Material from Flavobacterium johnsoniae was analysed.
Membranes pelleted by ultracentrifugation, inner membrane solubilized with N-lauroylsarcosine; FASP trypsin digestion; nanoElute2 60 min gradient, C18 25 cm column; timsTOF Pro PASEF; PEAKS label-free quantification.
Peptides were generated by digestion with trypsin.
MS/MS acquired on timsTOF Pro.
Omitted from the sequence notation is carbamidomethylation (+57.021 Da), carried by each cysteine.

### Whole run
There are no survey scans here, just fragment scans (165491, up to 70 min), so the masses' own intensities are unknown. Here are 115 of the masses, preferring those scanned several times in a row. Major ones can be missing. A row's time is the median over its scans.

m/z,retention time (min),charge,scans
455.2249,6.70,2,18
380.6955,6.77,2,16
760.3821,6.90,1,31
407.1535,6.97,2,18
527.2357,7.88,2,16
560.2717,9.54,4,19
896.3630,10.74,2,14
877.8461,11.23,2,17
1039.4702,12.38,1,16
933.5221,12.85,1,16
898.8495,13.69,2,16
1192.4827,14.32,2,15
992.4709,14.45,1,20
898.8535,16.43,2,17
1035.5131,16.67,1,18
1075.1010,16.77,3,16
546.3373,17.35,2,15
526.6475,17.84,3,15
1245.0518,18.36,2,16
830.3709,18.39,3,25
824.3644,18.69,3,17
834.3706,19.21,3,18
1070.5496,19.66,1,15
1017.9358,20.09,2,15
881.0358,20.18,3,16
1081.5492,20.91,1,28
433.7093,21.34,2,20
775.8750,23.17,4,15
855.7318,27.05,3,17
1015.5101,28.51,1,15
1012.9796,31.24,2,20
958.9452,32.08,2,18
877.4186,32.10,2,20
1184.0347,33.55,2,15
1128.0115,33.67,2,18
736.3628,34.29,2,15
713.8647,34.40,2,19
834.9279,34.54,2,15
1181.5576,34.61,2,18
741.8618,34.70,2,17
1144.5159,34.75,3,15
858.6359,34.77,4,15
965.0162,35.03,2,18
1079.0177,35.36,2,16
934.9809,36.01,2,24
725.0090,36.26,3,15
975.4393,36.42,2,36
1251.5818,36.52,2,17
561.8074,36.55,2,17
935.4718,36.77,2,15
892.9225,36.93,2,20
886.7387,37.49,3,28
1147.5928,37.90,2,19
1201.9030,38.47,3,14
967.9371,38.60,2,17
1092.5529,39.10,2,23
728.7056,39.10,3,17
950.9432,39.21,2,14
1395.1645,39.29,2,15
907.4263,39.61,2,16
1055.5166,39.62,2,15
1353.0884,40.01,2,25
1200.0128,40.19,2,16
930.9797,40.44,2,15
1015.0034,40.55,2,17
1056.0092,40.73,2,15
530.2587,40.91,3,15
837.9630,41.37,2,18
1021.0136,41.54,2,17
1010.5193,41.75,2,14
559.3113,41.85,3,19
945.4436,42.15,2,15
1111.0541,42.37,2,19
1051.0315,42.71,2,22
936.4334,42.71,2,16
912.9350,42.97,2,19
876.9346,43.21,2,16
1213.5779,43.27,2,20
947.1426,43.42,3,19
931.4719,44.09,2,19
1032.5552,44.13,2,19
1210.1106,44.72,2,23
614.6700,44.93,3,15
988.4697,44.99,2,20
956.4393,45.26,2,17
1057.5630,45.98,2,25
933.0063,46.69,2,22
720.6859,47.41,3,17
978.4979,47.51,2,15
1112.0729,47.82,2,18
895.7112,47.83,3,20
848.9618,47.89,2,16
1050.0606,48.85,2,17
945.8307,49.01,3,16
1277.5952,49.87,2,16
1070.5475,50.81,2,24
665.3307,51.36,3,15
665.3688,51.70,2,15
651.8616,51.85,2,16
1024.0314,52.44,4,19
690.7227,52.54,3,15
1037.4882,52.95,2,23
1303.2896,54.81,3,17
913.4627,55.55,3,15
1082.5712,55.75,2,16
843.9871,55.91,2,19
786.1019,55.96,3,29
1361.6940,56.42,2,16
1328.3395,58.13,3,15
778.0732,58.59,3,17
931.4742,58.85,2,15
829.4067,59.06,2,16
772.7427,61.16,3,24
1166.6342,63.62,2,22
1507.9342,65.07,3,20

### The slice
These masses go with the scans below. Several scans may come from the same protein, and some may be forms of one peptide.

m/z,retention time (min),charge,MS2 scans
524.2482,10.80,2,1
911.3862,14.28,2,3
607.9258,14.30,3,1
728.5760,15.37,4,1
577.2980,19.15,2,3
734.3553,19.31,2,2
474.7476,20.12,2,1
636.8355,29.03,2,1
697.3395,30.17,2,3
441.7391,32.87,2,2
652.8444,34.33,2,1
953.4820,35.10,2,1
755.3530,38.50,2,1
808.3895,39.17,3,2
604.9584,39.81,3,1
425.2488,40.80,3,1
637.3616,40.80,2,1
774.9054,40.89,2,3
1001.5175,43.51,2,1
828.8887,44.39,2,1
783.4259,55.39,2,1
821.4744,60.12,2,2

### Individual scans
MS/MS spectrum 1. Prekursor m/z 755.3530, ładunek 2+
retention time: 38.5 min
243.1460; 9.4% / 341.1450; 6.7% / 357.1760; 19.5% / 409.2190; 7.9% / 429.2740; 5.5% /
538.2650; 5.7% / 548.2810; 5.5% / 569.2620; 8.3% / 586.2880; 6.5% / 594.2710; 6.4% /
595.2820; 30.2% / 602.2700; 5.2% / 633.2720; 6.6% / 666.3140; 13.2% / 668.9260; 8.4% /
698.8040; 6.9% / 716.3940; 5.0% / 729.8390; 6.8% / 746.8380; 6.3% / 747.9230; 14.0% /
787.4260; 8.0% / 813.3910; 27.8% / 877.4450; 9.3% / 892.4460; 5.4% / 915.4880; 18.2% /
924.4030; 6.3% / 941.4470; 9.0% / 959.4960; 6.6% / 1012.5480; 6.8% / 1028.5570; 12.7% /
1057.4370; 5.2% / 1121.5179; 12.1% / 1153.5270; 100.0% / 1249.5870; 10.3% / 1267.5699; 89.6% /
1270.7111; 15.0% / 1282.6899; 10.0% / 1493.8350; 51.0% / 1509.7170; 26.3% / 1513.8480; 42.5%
Ion assignments: 341.1450 (int ENP), 357.1760 (b(3)), 409.2190 (y(3)), 569.2620 (b(5)), 595.2820 (y(5)), 666.3140 (y(6)), 698.8040 (y(12)^2+), 746.8380 (precursor-17^2+), 813.3910 (y(7)), 941.4470 (y(8)), 1153.5270 (y(10)), 1267.5699 (y(11))
First choice: LENPDQFADAFSR [0.99]

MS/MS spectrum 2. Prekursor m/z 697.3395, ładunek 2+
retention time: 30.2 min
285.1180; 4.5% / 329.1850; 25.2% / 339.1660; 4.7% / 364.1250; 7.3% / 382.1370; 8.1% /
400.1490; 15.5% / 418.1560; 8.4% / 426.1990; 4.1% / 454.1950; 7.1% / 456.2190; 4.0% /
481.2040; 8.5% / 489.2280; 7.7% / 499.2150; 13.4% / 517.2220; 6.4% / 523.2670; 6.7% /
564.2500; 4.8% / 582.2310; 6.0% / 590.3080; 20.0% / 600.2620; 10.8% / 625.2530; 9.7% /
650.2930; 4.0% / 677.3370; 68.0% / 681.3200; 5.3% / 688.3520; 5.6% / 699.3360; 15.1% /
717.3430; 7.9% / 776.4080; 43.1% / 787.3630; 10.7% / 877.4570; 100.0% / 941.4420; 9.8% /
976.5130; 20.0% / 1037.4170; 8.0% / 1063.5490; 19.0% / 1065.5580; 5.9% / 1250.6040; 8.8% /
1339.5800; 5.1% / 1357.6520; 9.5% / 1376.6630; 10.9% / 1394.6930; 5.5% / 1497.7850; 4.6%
Ion assignments: 400.1490 (b(5)-18), 418.1560 (b(5)), 489.2280 (a(6)), 499.2150 (b(6)-18), 517.2220 (b(6)), 523.2670 (y(10)-18^2+), 590.3080 (y(5)), 600.2620 (b(7)-18), 677.3370 (y(6)), 699.3360 (b(8)-18), 717.3430 (b(8)), 776.4080 (y(7)), 877.4570 (y(8)), 976.5130 (y(9)), 1063.5490 (y(10))
First choice: DAGSSVTVSFNPGR [0.90]

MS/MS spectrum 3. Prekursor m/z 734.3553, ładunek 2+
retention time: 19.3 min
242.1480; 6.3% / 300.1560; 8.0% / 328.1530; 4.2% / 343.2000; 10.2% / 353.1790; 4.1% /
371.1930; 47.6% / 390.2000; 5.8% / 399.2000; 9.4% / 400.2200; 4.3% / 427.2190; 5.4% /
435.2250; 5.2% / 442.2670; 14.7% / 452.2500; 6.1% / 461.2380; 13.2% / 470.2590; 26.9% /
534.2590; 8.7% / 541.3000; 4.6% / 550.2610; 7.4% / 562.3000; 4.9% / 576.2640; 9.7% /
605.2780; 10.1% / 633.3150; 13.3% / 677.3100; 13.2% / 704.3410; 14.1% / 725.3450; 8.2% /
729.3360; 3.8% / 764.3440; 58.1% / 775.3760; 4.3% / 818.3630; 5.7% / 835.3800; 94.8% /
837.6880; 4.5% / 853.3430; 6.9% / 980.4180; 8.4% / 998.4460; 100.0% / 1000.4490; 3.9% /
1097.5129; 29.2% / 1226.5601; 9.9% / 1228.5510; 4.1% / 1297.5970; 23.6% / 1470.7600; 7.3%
Ion assignments: 242.1480 (b(3)), 300.1560 (int VAE), 343.2000 (a(4)), 353.1790 (b(4)-18), 371.1930 (b(4)), 390.2000 (y(3)), 442.2670 (a(5)), 452.2500 (b(5)-18), 461.2380 (y(4)), 470.2590 (b(5)), 576.2640 (y(5)), 677.3100 (y(6)), 725.3450 (precursor-18^2+), 764.3440 (y(7)), 818.3630 (y(8)-17), 835.3800 (y(8)), 998.4460 (y(9)), 1097.5129 (y(10)), 1226.5601 (y(11)), 1297.5970 (y(12))
First choice: AVAEVYASTDANEK [0.99]

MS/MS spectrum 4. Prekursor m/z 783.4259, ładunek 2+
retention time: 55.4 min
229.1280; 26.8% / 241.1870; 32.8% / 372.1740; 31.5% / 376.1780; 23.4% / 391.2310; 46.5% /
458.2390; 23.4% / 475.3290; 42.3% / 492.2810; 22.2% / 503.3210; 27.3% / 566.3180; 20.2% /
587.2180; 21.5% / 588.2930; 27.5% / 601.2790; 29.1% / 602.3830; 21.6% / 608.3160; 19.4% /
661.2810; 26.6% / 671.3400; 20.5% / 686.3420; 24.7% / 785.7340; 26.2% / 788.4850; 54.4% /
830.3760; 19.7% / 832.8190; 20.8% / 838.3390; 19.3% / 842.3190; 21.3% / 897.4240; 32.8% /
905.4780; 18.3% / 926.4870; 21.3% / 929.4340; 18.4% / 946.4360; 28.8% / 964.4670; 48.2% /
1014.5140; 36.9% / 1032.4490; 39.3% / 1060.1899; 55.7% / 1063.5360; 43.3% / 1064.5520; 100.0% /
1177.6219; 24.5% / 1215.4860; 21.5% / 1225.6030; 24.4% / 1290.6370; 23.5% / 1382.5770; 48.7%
Ion assignments: 475.3290 (a(4)), 492.2810 (y(4)), 503.3210 (b(4)), 602.3830 (b(5)), 964.4670 (y(8)), 1063.5360 (y(9))
First choice: LIYIVEDLDMITK [0.90]

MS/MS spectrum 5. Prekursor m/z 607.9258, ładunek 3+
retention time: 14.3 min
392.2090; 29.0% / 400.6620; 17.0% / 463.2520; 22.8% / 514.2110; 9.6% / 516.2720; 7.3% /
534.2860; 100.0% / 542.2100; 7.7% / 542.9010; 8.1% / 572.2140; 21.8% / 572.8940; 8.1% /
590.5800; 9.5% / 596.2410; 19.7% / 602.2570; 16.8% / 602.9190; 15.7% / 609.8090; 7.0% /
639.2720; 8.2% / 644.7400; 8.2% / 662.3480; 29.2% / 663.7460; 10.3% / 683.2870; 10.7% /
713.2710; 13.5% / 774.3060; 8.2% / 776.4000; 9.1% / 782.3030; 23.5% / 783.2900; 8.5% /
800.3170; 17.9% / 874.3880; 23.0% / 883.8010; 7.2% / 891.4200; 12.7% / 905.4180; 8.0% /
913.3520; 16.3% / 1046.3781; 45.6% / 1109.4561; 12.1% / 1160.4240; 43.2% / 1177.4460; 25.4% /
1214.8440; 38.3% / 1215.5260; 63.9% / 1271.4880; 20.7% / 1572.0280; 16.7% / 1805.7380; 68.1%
Ion assignments: 392.2090 (y(4)), 400.6620 (b(7)^2+), 463.2520 (y(5)), 516.2720 (y(6)-18), 534.2860 (y(6)), 542.2100 (b(4)), 572.2140 (b(10)-17^2+), 602.2570 (precursor-17^3+), 644.7400 (b(11)^2+), 662.3480 (y(7)), 713.2710 (b(6)), 776.4000 (y(8)), 782.3030 (b(7)-18), 783.2900 (b(7)-17), 800.3170 (b(7)), 874.3880 (y(9)-17), 891.4200 (y(9)), 913.3520 (b(8)-18), 1046.3781 (b(9)), 1160.4240 (b(10))
First choice: CPFHNGSMDNQAASGTK [0.99]

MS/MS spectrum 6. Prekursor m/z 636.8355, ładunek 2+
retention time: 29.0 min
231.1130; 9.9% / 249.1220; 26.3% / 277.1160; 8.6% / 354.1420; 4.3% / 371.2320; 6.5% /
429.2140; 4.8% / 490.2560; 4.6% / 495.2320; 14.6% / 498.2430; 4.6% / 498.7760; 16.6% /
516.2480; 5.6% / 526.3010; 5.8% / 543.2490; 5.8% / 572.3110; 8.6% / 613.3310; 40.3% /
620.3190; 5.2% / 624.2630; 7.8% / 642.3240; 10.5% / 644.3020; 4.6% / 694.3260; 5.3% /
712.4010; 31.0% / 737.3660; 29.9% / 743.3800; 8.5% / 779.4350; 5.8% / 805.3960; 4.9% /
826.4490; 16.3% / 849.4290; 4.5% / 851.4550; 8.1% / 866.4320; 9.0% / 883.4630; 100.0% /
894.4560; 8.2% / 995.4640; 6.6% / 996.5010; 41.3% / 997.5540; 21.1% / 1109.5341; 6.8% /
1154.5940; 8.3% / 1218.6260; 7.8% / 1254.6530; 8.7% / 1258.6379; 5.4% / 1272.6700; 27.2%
Ion assignments: 249.1220 (a(2)), 277.1160 (b(2)), 354.1420 (int SHE), 371.2320 (y(3)-18), 429.2140 (b(4)-18), 490.2560 (y(9)-17^2+), 498.7760 (y(9)^2+), 526.3010 (y(4)), 543.2490 (b(5)-18), 572.3110 (y(10)^2+), 613.3310 (y(5)), 642.3240 (b(6)-18), 712.4010 (y(6)), 826.4490 (y(7)), 883.4630 (y(8)), 995.4640 (b(9)-18), 1109.5341 (b(10)-17)
First choice: EFLGNVSHELK [0.99]

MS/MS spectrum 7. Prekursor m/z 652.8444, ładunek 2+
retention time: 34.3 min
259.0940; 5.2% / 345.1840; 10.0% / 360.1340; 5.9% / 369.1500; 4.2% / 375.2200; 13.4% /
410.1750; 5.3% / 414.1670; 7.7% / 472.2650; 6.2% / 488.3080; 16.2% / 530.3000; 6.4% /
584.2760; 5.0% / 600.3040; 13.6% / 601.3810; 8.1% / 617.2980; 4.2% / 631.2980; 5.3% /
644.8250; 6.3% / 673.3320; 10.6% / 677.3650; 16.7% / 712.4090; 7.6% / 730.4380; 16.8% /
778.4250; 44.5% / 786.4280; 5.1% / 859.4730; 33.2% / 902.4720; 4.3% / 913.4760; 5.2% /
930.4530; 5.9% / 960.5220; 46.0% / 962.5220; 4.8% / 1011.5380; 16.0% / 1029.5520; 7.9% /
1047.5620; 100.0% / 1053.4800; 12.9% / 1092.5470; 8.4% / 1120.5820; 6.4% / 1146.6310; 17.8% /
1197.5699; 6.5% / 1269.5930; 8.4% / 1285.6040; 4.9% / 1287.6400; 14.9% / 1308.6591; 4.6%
Ion assignments: 259.0940 (int EE), 375.2200 (y(3)), 488.3080 (y(4)), 601.3810 (y(5)), 730.4380 (y(6)), 859.4730 (y(7)), 960.5220 (y(8)), 1029.5520 (y(9)-18), 1047.5620 (y(9)), 1146.6310 (y(10))
First choice: SAVSTEELLIDK [0.90]

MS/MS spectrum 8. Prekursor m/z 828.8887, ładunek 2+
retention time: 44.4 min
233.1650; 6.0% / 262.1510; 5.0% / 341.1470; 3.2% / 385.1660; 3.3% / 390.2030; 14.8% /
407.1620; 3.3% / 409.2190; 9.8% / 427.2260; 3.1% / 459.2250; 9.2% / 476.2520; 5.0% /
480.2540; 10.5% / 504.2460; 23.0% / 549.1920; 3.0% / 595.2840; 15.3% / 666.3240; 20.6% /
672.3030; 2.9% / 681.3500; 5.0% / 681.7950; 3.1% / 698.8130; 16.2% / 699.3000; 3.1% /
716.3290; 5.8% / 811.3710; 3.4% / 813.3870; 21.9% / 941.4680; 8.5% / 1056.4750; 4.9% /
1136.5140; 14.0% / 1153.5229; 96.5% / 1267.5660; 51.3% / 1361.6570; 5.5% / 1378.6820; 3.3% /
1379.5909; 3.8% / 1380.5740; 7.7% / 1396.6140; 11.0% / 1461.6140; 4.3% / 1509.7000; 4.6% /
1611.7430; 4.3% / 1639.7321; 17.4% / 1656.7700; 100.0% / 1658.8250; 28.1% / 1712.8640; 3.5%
Compared with scan 1, the neutral mass is about 147.07 Da heavier. The peaks in common include that scan's y(3), y(5), y(6), y(7), y(10), y(11) and y(12)^2+. Moved by the same mass: scan 1's b(3) to 504.2460 (b(4) here), b(5) to 716.3290 (b(6) here).
Ion assignments: 233.1650 (a(2)), 262.1510 (y(2)), 341.1470 (int ENP), 390.2030 (b(3)), 409.2190 (y(3)), 476.2520 (a(4)), 480.2540 (y(4)), 504.2460 (b(4)), 595.2840 (y(5)), 666.3240 (y(6)), 698.8130 (y(12)^2+), 699.3000 (b(6)-17), 716.3290 (b(6)), 813.3870 (y(7)), 1056.4750 (y(9)), 1136.5140 (y(10)-17), 1153.5229 (y(10)), 1267.5660 (y(11)), 1379.5909 (y(12)-17), 1396.6140 (y(12)), 1509.7000 (y(13)), 1656.7700 (precursor)
First choice: FLENPDQFADAFSR [0.99]

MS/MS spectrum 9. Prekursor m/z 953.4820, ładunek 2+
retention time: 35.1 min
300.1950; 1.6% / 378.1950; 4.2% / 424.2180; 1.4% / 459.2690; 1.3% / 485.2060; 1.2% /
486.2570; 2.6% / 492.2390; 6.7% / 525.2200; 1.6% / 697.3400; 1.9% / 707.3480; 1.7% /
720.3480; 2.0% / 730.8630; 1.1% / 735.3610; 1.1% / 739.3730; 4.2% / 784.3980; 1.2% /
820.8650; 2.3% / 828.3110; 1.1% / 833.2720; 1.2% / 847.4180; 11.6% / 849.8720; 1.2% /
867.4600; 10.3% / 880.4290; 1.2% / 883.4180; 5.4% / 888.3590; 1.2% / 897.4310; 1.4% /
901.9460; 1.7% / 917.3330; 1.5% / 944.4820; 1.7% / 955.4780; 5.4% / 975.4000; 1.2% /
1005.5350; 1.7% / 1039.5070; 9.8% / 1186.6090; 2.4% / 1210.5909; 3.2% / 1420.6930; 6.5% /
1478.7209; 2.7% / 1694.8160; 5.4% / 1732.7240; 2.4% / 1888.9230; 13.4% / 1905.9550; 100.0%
Ion assignments: 300.1950 (b(3)), 378.1950 (y(4)), 486.2570 (b(5)), 492.2390 (y(5)), 697.3400 (b(7)), 720.3480 (y(7)), 730.8630 (y(15)-17^2+), 739.3730 (y(15)^2+), 847.4180 (y(17)^2+), 867.4600 (b(9)), 883.4180 (y(8)), 944.4820 (precursor-18^2+), 1005.5350 (b(11)-18), 1039.5070 (y(10)), 1186.6090 (b(12)), 1420.6930 (y(14)), 1905.9550 (precursor)
First choice: LVSEGPNGLGVYDINSGSK [0.99]

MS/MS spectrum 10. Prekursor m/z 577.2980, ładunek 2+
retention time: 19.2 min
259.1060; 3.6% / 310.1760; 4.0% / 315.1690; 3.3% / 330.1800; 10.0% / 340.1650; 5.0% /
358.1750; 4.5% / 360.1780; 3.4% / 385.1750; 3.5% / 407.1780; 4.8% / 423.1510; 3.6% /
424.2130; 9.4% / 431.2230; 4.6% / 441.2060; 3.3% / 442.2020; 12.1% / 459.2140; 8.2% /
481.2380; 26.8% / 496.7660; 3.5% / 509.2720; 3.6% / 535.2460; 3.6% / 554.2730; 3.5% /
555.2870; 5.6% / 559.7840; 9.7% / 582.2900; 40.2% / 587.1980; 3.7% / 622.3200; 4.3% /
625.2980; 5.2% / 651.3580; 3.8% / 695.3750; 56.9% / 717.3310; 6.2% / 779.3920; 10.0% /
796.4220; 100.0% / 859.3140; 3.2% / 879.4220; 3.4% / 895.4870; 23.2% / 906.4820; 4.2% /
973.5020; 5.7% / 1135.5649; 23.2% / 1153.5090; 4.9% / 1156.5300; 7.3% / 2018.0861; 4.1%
Ion assignments: 259.1060 (b(3)), 310.1760 (y(2)), 315.1690 (int NVT), 330.1800 (a(4)), 340.1650 (b(4)-18), 358.1750 (b(4)), 424.2130 (y(3)), 431.2230 (a(5)), 441.2060 (b(5)-18), 442.2020 (b(5)-17), 459.2140 (b(5)), 481.2380 (y(4)), 555.2870 (b(6)-17), 582.2900 (y(5)), 695.3750 (y(6)), 779.3920 (y(7)-17), 796.4220 (y(7)), 895.4870 (y(8))
First choice: GSNVTITGNYK [0.99]

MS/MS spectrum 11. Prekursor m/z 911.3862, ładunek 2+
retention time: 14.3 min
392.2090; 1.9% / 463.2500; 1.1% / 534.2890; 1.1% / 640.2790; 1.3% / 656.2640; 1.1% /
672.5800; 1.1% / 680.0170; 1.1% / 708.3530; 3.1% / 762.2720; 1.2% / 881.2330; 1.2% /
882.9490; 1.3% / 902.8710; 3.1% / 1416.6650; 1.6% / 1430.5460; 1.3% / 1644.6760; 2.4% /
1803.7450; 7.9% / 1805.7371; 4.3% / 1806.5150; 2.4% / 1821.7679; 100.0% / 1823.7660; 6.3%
The same neutral mass as scan 5, in a different charge state and at about the same time. Recurring here: scan 5's y(4), y(5) and y(6).
Ion assignments: 392.2090 (y(4)), 463.2500 (y(5)), 534.2890 (y(6)), 656.2640 (b(5)), 902.8710 (precursor-17^2+), 1430.5460 (b(13)), 1644.6760 (y(16)-17), 1821.7679 (precursor)
First choice: CPFHNGSMDNQAASGTK [0.90]

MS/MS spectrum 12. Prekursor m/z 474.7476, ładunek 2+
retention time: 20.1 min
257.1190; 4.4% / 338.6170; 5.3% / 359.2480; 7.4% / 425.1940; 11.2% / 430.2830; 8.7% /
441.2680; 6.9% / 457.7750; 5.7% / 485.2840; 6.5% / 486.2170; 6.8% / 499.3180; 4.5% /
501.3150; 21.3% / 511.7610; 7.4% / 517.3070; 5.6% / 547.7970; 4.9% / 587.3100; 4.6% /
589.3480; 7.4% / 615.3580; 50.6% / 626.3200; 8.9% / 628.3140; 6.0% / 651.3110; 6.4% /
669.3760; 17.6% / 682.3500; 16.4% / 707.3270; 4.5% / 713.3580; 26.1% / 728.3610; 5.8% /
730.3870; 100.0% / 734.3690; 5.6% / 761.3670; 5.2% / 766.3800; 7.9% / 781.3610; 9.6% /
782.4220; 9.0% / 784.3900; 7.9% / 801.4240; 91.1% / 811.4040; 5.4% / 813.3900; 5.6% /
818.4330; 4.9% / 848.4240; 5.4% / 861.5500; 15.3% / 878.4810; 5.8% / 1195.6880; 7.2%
Ion assignments: 430.2830 (y(4)), 501.3150 (y(5)), 615.3580 (y(6)), 713.3580 (y(7)-17), 730.3870 (y(7)), 784.3900 (y(8)-17), 801.4240 (y(8))
First choice: FADNAAAIR [0.99]

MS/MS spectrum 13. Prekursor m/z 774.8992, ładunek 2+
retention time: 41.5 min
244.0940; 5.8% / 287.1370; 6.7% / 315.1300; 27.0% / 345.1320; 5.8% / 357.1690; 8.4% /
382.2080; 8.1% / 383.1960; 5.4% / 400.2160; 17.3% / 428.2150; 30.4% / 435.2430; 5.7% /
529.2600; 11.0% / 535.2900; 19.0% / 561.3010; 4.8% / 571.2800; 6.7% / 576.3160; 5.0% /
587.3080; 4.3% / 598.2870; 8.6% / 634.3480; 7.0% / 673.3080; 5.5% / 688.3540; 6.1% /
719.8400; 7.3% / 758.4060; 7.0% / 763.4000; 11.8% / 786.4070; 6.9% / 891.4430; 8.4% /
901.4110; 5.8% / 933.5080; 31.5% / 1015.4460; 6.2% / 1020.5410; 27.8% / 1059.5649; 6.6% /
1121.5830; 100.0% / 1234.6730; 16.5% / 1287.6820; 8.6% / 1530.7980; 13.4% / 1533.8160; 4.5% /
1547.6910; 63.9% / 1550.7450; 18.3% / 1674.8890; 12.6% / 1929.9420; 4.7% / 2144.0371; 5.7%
Ion assignments: 244.0940 (b(3)), 287.1370 (a(4)), 315.1300 (b(4)), 428.2150 (b(5)), 529.2600 (b(6)), 535.2900 (y(4)), 561.3010 (y(10)^2+), 598.2870 (b(7)-18), 634.3480 (y(5)), 673.3080 (b(8)), 758.4060 (a(9)), 763.4000 (y(6)), 786.4070 (b(9)), 933.5080 (y(8)), 1020.5410 (y(9)), 1121.5830 (y(10)), 1234.6730 (y(11)), 1287.6820 (y(12)-18)
First choice: GADAITSGLEVTWTK [0.99]

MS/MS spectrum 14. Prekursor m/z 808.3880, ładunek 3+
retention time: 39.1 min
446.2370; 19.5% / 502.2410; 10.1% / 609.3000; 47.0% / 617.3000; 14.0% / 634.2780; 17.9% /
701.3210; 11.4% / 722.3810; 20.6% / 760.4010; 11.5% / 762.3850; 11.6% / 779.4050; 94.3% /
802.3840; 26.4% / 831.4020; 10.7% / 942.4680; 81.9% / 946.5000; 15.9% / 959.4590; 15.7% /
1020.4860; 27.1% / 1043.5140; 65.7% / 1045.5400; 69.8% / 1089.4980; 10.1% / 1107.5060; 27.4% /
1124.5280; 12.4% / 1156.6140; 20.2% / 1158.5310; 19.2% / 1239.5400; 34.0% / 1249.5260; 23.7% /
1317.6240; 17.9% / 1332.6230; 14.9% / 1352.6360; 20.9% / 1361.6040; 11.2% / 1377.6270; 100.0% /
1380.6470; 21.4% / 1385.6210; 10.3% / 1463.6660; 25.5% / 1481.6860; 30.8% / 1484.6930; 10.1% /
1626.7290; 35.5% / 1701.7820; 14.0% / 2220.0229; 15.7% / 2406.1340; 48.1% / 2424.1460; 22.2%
Ion assignments: 446.2370 (y(4)), 502.2410 (b(9)-17^2+), 609.3000 (y(5)), 634.2780 (b(11)^2+), 701.3210 (b(6)), 722.3810 (y(6)), 762.3850 (y(7)-17), 779.4050 (y(7)), 802.3840 (b(7)), 942.4680 (y(8)), 1020.4860 (b(9)), 1043.5140 (y(9)), 1089.4980 (b(10)-18), 1107.5060 (b(10)), 1156.6140 (y(10)), 1249.5260 (b(11)-18), 1352.6360 (a(12)), 1380.6470 (b(12)), 1463.6660 (b(13)-18), 1481.6860 (b(13)), 1626.7290 (b(14)-18), 1701.7820 (b(15)), 2220.0229 (b(19))
First choice: MEKPNTTFASCLTYGLYNQGK [0.99]

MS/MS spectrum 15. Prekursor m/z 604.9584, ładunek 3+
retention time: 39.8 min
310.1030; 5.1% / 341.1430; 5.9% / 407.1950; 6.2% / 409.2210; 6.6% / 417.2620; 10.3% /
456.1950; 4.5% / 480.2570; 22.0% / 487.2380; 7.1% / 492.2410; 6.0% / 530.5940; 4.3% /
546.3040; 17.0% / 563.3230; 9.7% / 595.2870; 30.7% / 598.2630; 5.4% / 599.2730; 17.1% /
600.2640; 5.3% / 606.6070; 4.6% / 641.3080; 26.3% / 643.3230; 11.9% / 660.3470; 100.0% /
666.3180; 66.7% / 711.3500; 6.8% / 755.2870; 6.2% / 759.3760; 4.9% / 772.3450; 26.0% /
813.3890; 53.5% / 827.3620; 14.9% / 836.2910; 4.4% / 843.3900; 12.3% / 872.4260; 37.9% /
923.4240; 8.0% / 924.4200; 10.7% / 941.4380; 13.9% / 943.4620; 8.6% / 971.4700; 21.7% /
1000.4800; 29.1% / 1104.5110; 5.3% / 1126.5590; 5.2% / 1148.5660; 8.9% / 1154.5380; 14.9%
Relative to scan 8, the neutral mass is about 156.09 Da heavier. Shared peaks include that scan's y(3), y(4), y(5), y(6) and y(7). Moved by the same mass: scan 8's b(3) to 546.3040 (b(4) here), b(4) to 660.3470 (b(5) here), b(6) to 872.4260 (b(7) here).
Ion assignments: 341.1430 (int ENP), 407.1950 (y(7)^2+), 409.2210 (y(3)), 417.2620 (b(3)), 480.2570 (y(4)), 492.2410 (b(8)-17^2+), 546.3040 (b(4)), 595.2870 (y(5)), 643.3230 (b(5)-17), 660.3470 (b(5)), 666.3180 (y(6)), 813.3890 (y(7)), 872.4260 (b(7)), 923.4240 (y(8)-18), 924.4200 (y(8)-17), 941.4380 (y(8)), 1000.4800 (b(8))
First choice: RFLENPDQFADAFSR [0.99]
Probable second peptide in the scan: KWDPNMAPYIYMER, 3+, precursor 605.28. Ions: 598.2630 (y(4)), 641.3080 (b(5)), 711.3500 (y(5)), 772.3450 (b(6)), 971.4700 (y(7))

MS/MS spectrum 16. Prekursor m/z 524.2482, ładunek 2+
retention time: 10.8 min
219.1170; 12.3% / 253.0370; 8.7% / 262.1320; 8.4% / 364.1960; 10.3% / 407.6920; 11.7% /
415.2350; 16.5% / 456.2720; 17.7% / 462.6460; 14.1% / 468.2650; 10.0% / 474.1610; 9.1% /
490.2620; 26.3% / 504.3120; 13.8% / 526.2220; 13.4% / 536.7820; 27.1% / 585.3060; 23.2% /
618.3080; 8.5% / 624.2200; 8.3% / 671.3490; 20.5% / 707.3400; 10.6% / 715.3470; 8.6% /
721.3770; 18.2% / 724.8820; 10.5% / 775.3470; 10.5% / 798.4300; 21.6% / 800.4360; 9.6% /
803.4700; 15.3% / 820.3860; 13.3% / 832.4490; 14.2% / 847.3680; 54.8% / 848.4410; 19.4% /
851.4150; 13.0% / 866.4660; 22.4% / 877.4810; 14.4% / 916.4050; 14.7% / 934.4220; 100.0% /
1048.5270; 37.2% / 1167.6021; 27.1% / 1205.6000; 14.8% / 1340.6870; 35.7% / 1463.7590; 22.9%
Ion assignments: 618.3080 (y(6)), 847.3680 (y(8)), 916.4050 (y(9)-18), 934.4220 (y(9))
First choice: ISDNGEGVEK [0.90]

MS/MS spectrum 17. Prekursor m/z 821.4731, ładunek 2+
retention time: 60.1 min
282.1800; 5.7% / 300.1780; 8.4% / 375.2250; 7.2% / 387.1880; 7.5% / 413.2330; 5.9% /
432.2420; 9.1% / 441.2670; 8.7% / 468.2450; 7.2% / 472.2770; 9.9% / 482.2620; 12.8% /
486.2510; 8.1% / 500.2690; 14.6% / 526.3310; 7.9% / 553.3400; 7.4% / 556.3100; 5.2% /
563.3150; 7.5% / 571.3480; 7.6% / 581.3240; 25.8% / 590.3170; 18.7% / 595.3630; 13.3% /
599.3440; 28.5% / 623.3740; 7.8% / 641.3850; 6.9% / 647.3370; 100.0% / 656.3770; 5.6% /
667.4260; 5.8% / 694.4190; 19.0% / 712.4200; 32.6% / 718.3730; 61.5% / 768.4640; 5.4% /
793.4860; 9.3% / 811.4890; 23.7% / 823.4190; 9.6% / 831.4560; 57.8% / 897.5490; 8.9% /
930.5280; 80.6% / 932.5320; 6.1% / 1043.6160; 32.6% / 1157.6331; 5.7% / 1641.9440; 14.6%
Ion assignments: 282.1800 (b(3)-18), 375.2250 (y(3)), 387.1880 (int SLAD), 432.2420 (y(4)), 468.2450 (b(5)-18), 486.2510 (b(5)), 571.3480 (a(6)), 581.3240 (b(6)-18), 590.3170 (y(6)), 599.3440 (b(6)), 647.3370 (y(7)), 694.4190 (b(7)-18), 712.4200 (b(7)), 718.3730 (y(8)), 793.4860 (b(8)-18), 811.4890 (b(8)), 831.4560 (y(9)), 930.5280 (y(10)), 1043.6160 (y(11)), 1641.9440 (precursor)
First choice: VSLADLIVLAGSAGVEK [0.99]

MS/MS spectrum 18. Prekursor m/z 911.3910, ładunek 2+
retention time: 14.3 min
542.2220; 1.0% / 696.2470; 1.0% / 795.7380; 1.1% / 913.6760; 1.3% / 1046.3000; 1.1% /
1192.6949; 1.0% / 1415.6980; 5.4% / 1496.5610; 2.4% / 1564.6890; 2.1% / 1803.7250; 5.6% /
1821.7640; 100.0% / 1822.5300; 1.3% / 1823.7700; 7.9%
Ion assignments: 542.2220 (b(4)), 696.2470 (b(6)-17), 1564.6890 (y(15)), 1821.7640 (precursor)
First choice: CPFHNGSMDNQAASGTK [0.60] / anything else [0.40]

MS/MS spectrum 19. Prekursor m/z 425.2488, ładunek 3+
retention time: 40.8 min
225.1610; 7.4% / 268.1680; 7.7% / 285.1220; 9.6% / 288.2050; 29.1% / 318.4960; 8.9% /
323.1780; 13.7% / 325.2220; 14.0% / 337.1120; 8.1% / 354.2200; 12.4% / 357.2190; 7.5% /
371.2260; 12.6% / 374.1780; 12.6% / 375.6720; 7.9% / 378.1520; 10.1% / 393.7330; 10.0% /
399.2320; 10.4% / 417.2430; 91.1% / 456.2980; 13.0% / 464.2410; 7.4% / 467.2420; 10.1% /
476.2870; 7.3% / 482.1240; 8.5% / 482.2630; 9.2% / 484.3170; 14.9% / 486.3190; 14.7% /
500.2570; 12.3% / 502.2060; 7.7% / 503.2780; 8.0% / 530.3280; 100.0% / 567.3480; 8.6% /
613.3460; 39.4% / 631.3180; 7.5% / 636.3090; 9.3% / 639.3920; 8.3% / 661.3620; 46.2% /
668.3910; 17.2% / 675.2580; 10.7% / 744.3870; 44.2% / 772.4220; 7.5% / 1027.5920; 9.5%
Ion assignments: 225.1610 (b(2)-17), 288.2050 (y(2)), 371.2260 (b(3)), 399.2320 (y(3)-18), 417.2430 (y(3)), 484.3170 (b(4)), 530.3280 (y(4)), 613.3460 (b(5)), 661.3620 (y(5)), 744.3870 (b(6))
First choice: KLEIEMLEIR [0.90]

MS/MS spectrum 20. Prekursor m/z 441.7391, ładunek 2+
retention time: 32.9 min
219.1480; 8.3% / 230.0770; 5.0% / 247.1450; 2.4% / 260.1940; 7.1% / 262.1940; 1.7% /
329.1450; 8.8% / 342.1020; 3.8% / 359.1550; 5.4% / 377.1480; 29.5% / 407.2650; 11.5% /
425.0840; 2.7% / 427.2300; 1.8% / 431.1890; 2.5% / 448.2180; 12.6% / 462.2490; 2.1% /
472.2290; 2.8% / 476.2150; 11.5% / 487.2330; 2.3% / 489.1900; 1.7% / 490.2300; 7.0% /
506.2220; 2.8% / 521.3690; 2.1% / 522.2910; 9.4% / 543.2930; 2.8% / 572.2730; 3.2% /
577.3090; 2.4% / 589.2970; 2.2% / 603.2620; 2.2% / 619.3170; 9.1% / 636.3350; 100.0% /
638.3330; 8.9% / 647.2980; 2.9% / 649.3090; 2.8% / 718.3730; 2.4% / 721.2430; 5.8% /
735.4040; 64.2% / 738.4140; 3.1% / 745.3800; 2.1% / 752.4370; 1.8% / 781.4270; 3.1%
Ion assignments: 219.1480 (a(2)), 230.0770 (int ND), 247.1450 (b(2)), 260.1940 (y(2)), 329.1450 (int VND), 377.1480 (int NDF), 407.2650 (y(3)), 448.2180 (a(4)), 476.2150 (b(4)), 490.2300 (int NDFI), 522.2910 (y(4)), 619.3170 (y(5)-17), 636.3350 (y(5)), 718.3730 (y(6)-17), 735.4040 (y(6))
First choice: FVNDFIK [0.99]

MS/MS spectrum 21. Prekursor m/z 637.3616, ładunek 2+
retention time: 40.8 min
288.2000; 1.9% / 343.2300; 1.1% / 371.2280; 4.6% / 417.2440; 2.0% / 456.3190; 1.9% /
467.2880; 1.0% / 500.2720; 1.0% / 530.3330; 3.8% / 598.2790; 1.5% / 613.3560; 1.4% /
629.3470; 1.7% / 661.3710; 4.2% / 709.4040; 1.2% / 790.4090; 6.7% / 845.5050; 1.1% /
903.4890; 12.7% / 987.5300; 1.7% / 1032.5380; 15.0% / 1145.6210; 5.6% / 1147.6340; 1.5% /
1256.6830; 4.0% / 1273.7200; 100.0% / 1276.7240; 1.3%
Same neutral mass as scan 19, at another charge and at about the same time. The peaks in common include scan 19's b(3), b(5), y(2), y(3), y(4) and y(5).
Ion assignments: 288.2000 (y(2)), 343.2300 (a(3)), 371.2280 (b(3)), 417.2440 (y(3)), 467.2880 (b(4)-17), 530.3330 (y(4)), 613.3560 (b(5)), 661.3710 (y(5)), 790.4090 (y(6)), 903.4890 (y(7)), 1032.5380 (y(8)), 1145.6210 (y(9)), 1273.7200 (precursor)
First choice: KLEIEMLEIR [0.99]

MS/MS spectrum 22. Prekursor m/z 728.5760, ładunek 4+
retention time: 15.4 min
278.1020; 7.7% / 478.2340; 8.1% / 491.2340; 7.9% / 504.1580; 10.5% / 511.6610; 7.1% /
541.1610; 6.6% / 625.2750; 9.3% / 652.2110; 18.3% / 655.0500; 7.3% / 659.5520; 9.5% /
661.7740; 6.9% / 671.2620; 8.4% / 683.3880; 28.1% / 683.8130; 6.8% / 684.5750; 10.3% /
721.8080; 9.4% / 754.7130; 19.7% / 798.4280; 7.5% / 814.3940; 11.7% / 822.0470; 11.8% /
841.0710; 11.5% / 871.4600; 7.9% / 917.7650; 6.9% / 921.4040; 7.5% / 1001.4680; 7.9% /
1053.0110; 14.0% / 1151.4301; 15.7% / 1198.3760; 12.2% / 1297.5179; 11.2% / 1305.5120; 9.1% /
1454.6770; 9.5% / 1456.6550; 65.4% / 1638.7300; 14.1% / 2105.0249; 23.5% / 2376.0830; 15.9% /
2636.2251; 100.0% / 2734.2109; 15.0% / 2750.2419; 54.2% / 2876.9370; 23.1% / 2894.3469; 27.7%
Ion assignments: 491.2340 (y(14)^3+), 798.4280 (y(7)), 814.3940 (y(16)^2+), 1053.0110 (y(20)^2+), 2105.0249 (y(20))
First choice: YNNGSDGVPKDHGVVSADDDADGKVHSR [0.60] / anything else [0.40]

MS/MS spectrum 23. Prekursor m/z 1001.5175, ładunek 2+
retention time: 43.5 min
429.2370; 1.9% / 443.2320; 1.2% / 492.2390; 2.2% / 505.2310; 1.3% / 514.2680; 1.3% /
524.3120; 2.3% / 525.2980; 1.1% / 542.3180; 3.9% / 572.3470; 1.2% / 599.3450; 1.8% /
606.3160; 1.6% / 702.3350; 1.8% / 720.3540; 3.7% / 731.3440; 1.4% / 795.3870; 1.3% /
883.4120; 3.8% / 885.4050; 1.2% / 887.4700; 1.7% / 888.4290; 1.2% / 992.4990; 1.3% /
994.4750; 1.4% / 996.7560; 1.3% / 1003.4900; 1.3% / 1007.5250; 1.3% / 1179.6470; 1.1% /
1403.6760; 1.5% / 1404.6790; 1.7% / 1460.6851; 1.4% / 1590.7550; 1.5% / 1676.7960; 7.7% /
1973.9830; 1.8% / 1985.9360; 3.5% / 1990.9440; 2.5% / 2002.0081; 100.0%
Ion assignments: 429.2370 (int LVSE), 492.2390 (y(5)), 524.3120 (b(5)-18), 542.3180 (b(5)), 599.3450 (b(6)), 702.3350 (y(14)^2+), 720.3540 (y(7)), 795.3870 (y(16)^2+), 883.4120 (y(8)), 888.4290 (y(18)^2+), 992.4990 (precursor-18^2+), 1003.4900 (b(11)-17), 1403.6760 (y(14)), 1404.6790 (y(14) isotope), 1460.6851 (y(15)), 1676.7960 (y(17)), 2002.0081 (precursor)
First choice: LLVSEGPN(-nh3)GLGVYDINSGSK [0.35] / anything else [0.65]

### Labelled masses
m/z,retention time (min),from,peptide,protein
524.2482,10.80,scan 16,ISDNGEGVEK,histidine kinase (A0A1M5TC07)
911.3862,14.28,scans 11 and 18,CPFHNGSMDNQAASGTK,katG
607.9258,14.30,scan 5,CPFHNGSMDNQAASGTK,katG
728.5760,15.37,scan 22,YNNGSDGVPKDHGVVSADDDADGKVHSR (uncertain),"katG, if the peptide is right"
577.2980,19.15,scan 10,GSNVTITGNYK,LVIVD repeat protein (A5FFN4)
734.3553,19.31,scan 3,AVAEVYASTDANEK,katG
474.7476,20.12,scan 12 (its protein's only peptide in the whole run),FADNAAAIR,Acetyltransferase (GNAT) domain-containing protein (A0A1M5TRI6) (rests on one peptide)
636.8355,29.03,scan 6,EFLGNVSHELK,histidine kinase (A0A1M5TC07)
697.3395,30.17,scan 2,DAGSSVTVSFNPGR,katG
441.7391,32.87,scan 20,FVNDFIK,katG
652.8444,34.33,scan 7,SAVSTEELLIDK,katG
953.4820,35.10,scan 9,LVSEGPNGLGVYDINSGSK,LVIVD repeat protein (A5FFN4)
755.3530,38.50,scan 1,LENPDQFADAFSR,katG
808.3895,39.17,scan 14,MEKPNTTFASCLTYGLYNQGK,LVIVD repeat protein (A5FFN4)
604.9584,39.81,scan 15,RFLENPDQFADAFSR,katG
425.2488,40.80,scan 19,KLEIEMLEIR,histidine kinase (A0A1M5TC07)
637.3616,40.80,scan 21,KLEIEMLEIR,histidine kinase (A0A1M5TC07)
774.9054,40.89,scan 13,GADAITSGLEVTWTK,katG
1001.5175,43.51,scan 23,LLVSEGPN(-nh3)GLGVYDINSGSK (only a guess),"LVIVD repeat protein (A5FFN4), if the peptide is right"
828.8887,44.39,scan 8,FLENPDQFADAFSR,katG
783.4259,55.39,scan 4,LIYIVEDLDMITK,histidine kinase (A0A1M5TC07)
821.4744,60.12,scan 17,VSLADLIVLAGSAGVEK,katG

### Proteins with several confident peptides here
- Scans 1, 2, 3, 5, 7, 8, 11, 13, 15, 17 and 20: 10 peptides of Catalase-peroxidase (katG, A5FD11). These scans cover residues 11-27, 327-341, 413-427, 554-570, 574-587, 618-629 and 723-743 of its 757 residues. Scans 18 and 22 may belong here too.
- Scans 4, 6, 16, 19 and 21: 4 peptides of histidine kinase (SAMN05444388_11165, A0A1M5TC07). These scans cover residues 112-121, 127-137, 175-187 and 280-289 of its 361 residues.
- Scans 9, 10 and 14: 3 peptides of LVIVD repeat protein (Fjoh_2960, A5FFN4). These scans cover residues 292-310, 389-409 and 523-533 of its 540 residues. Scan 23 may belong here too.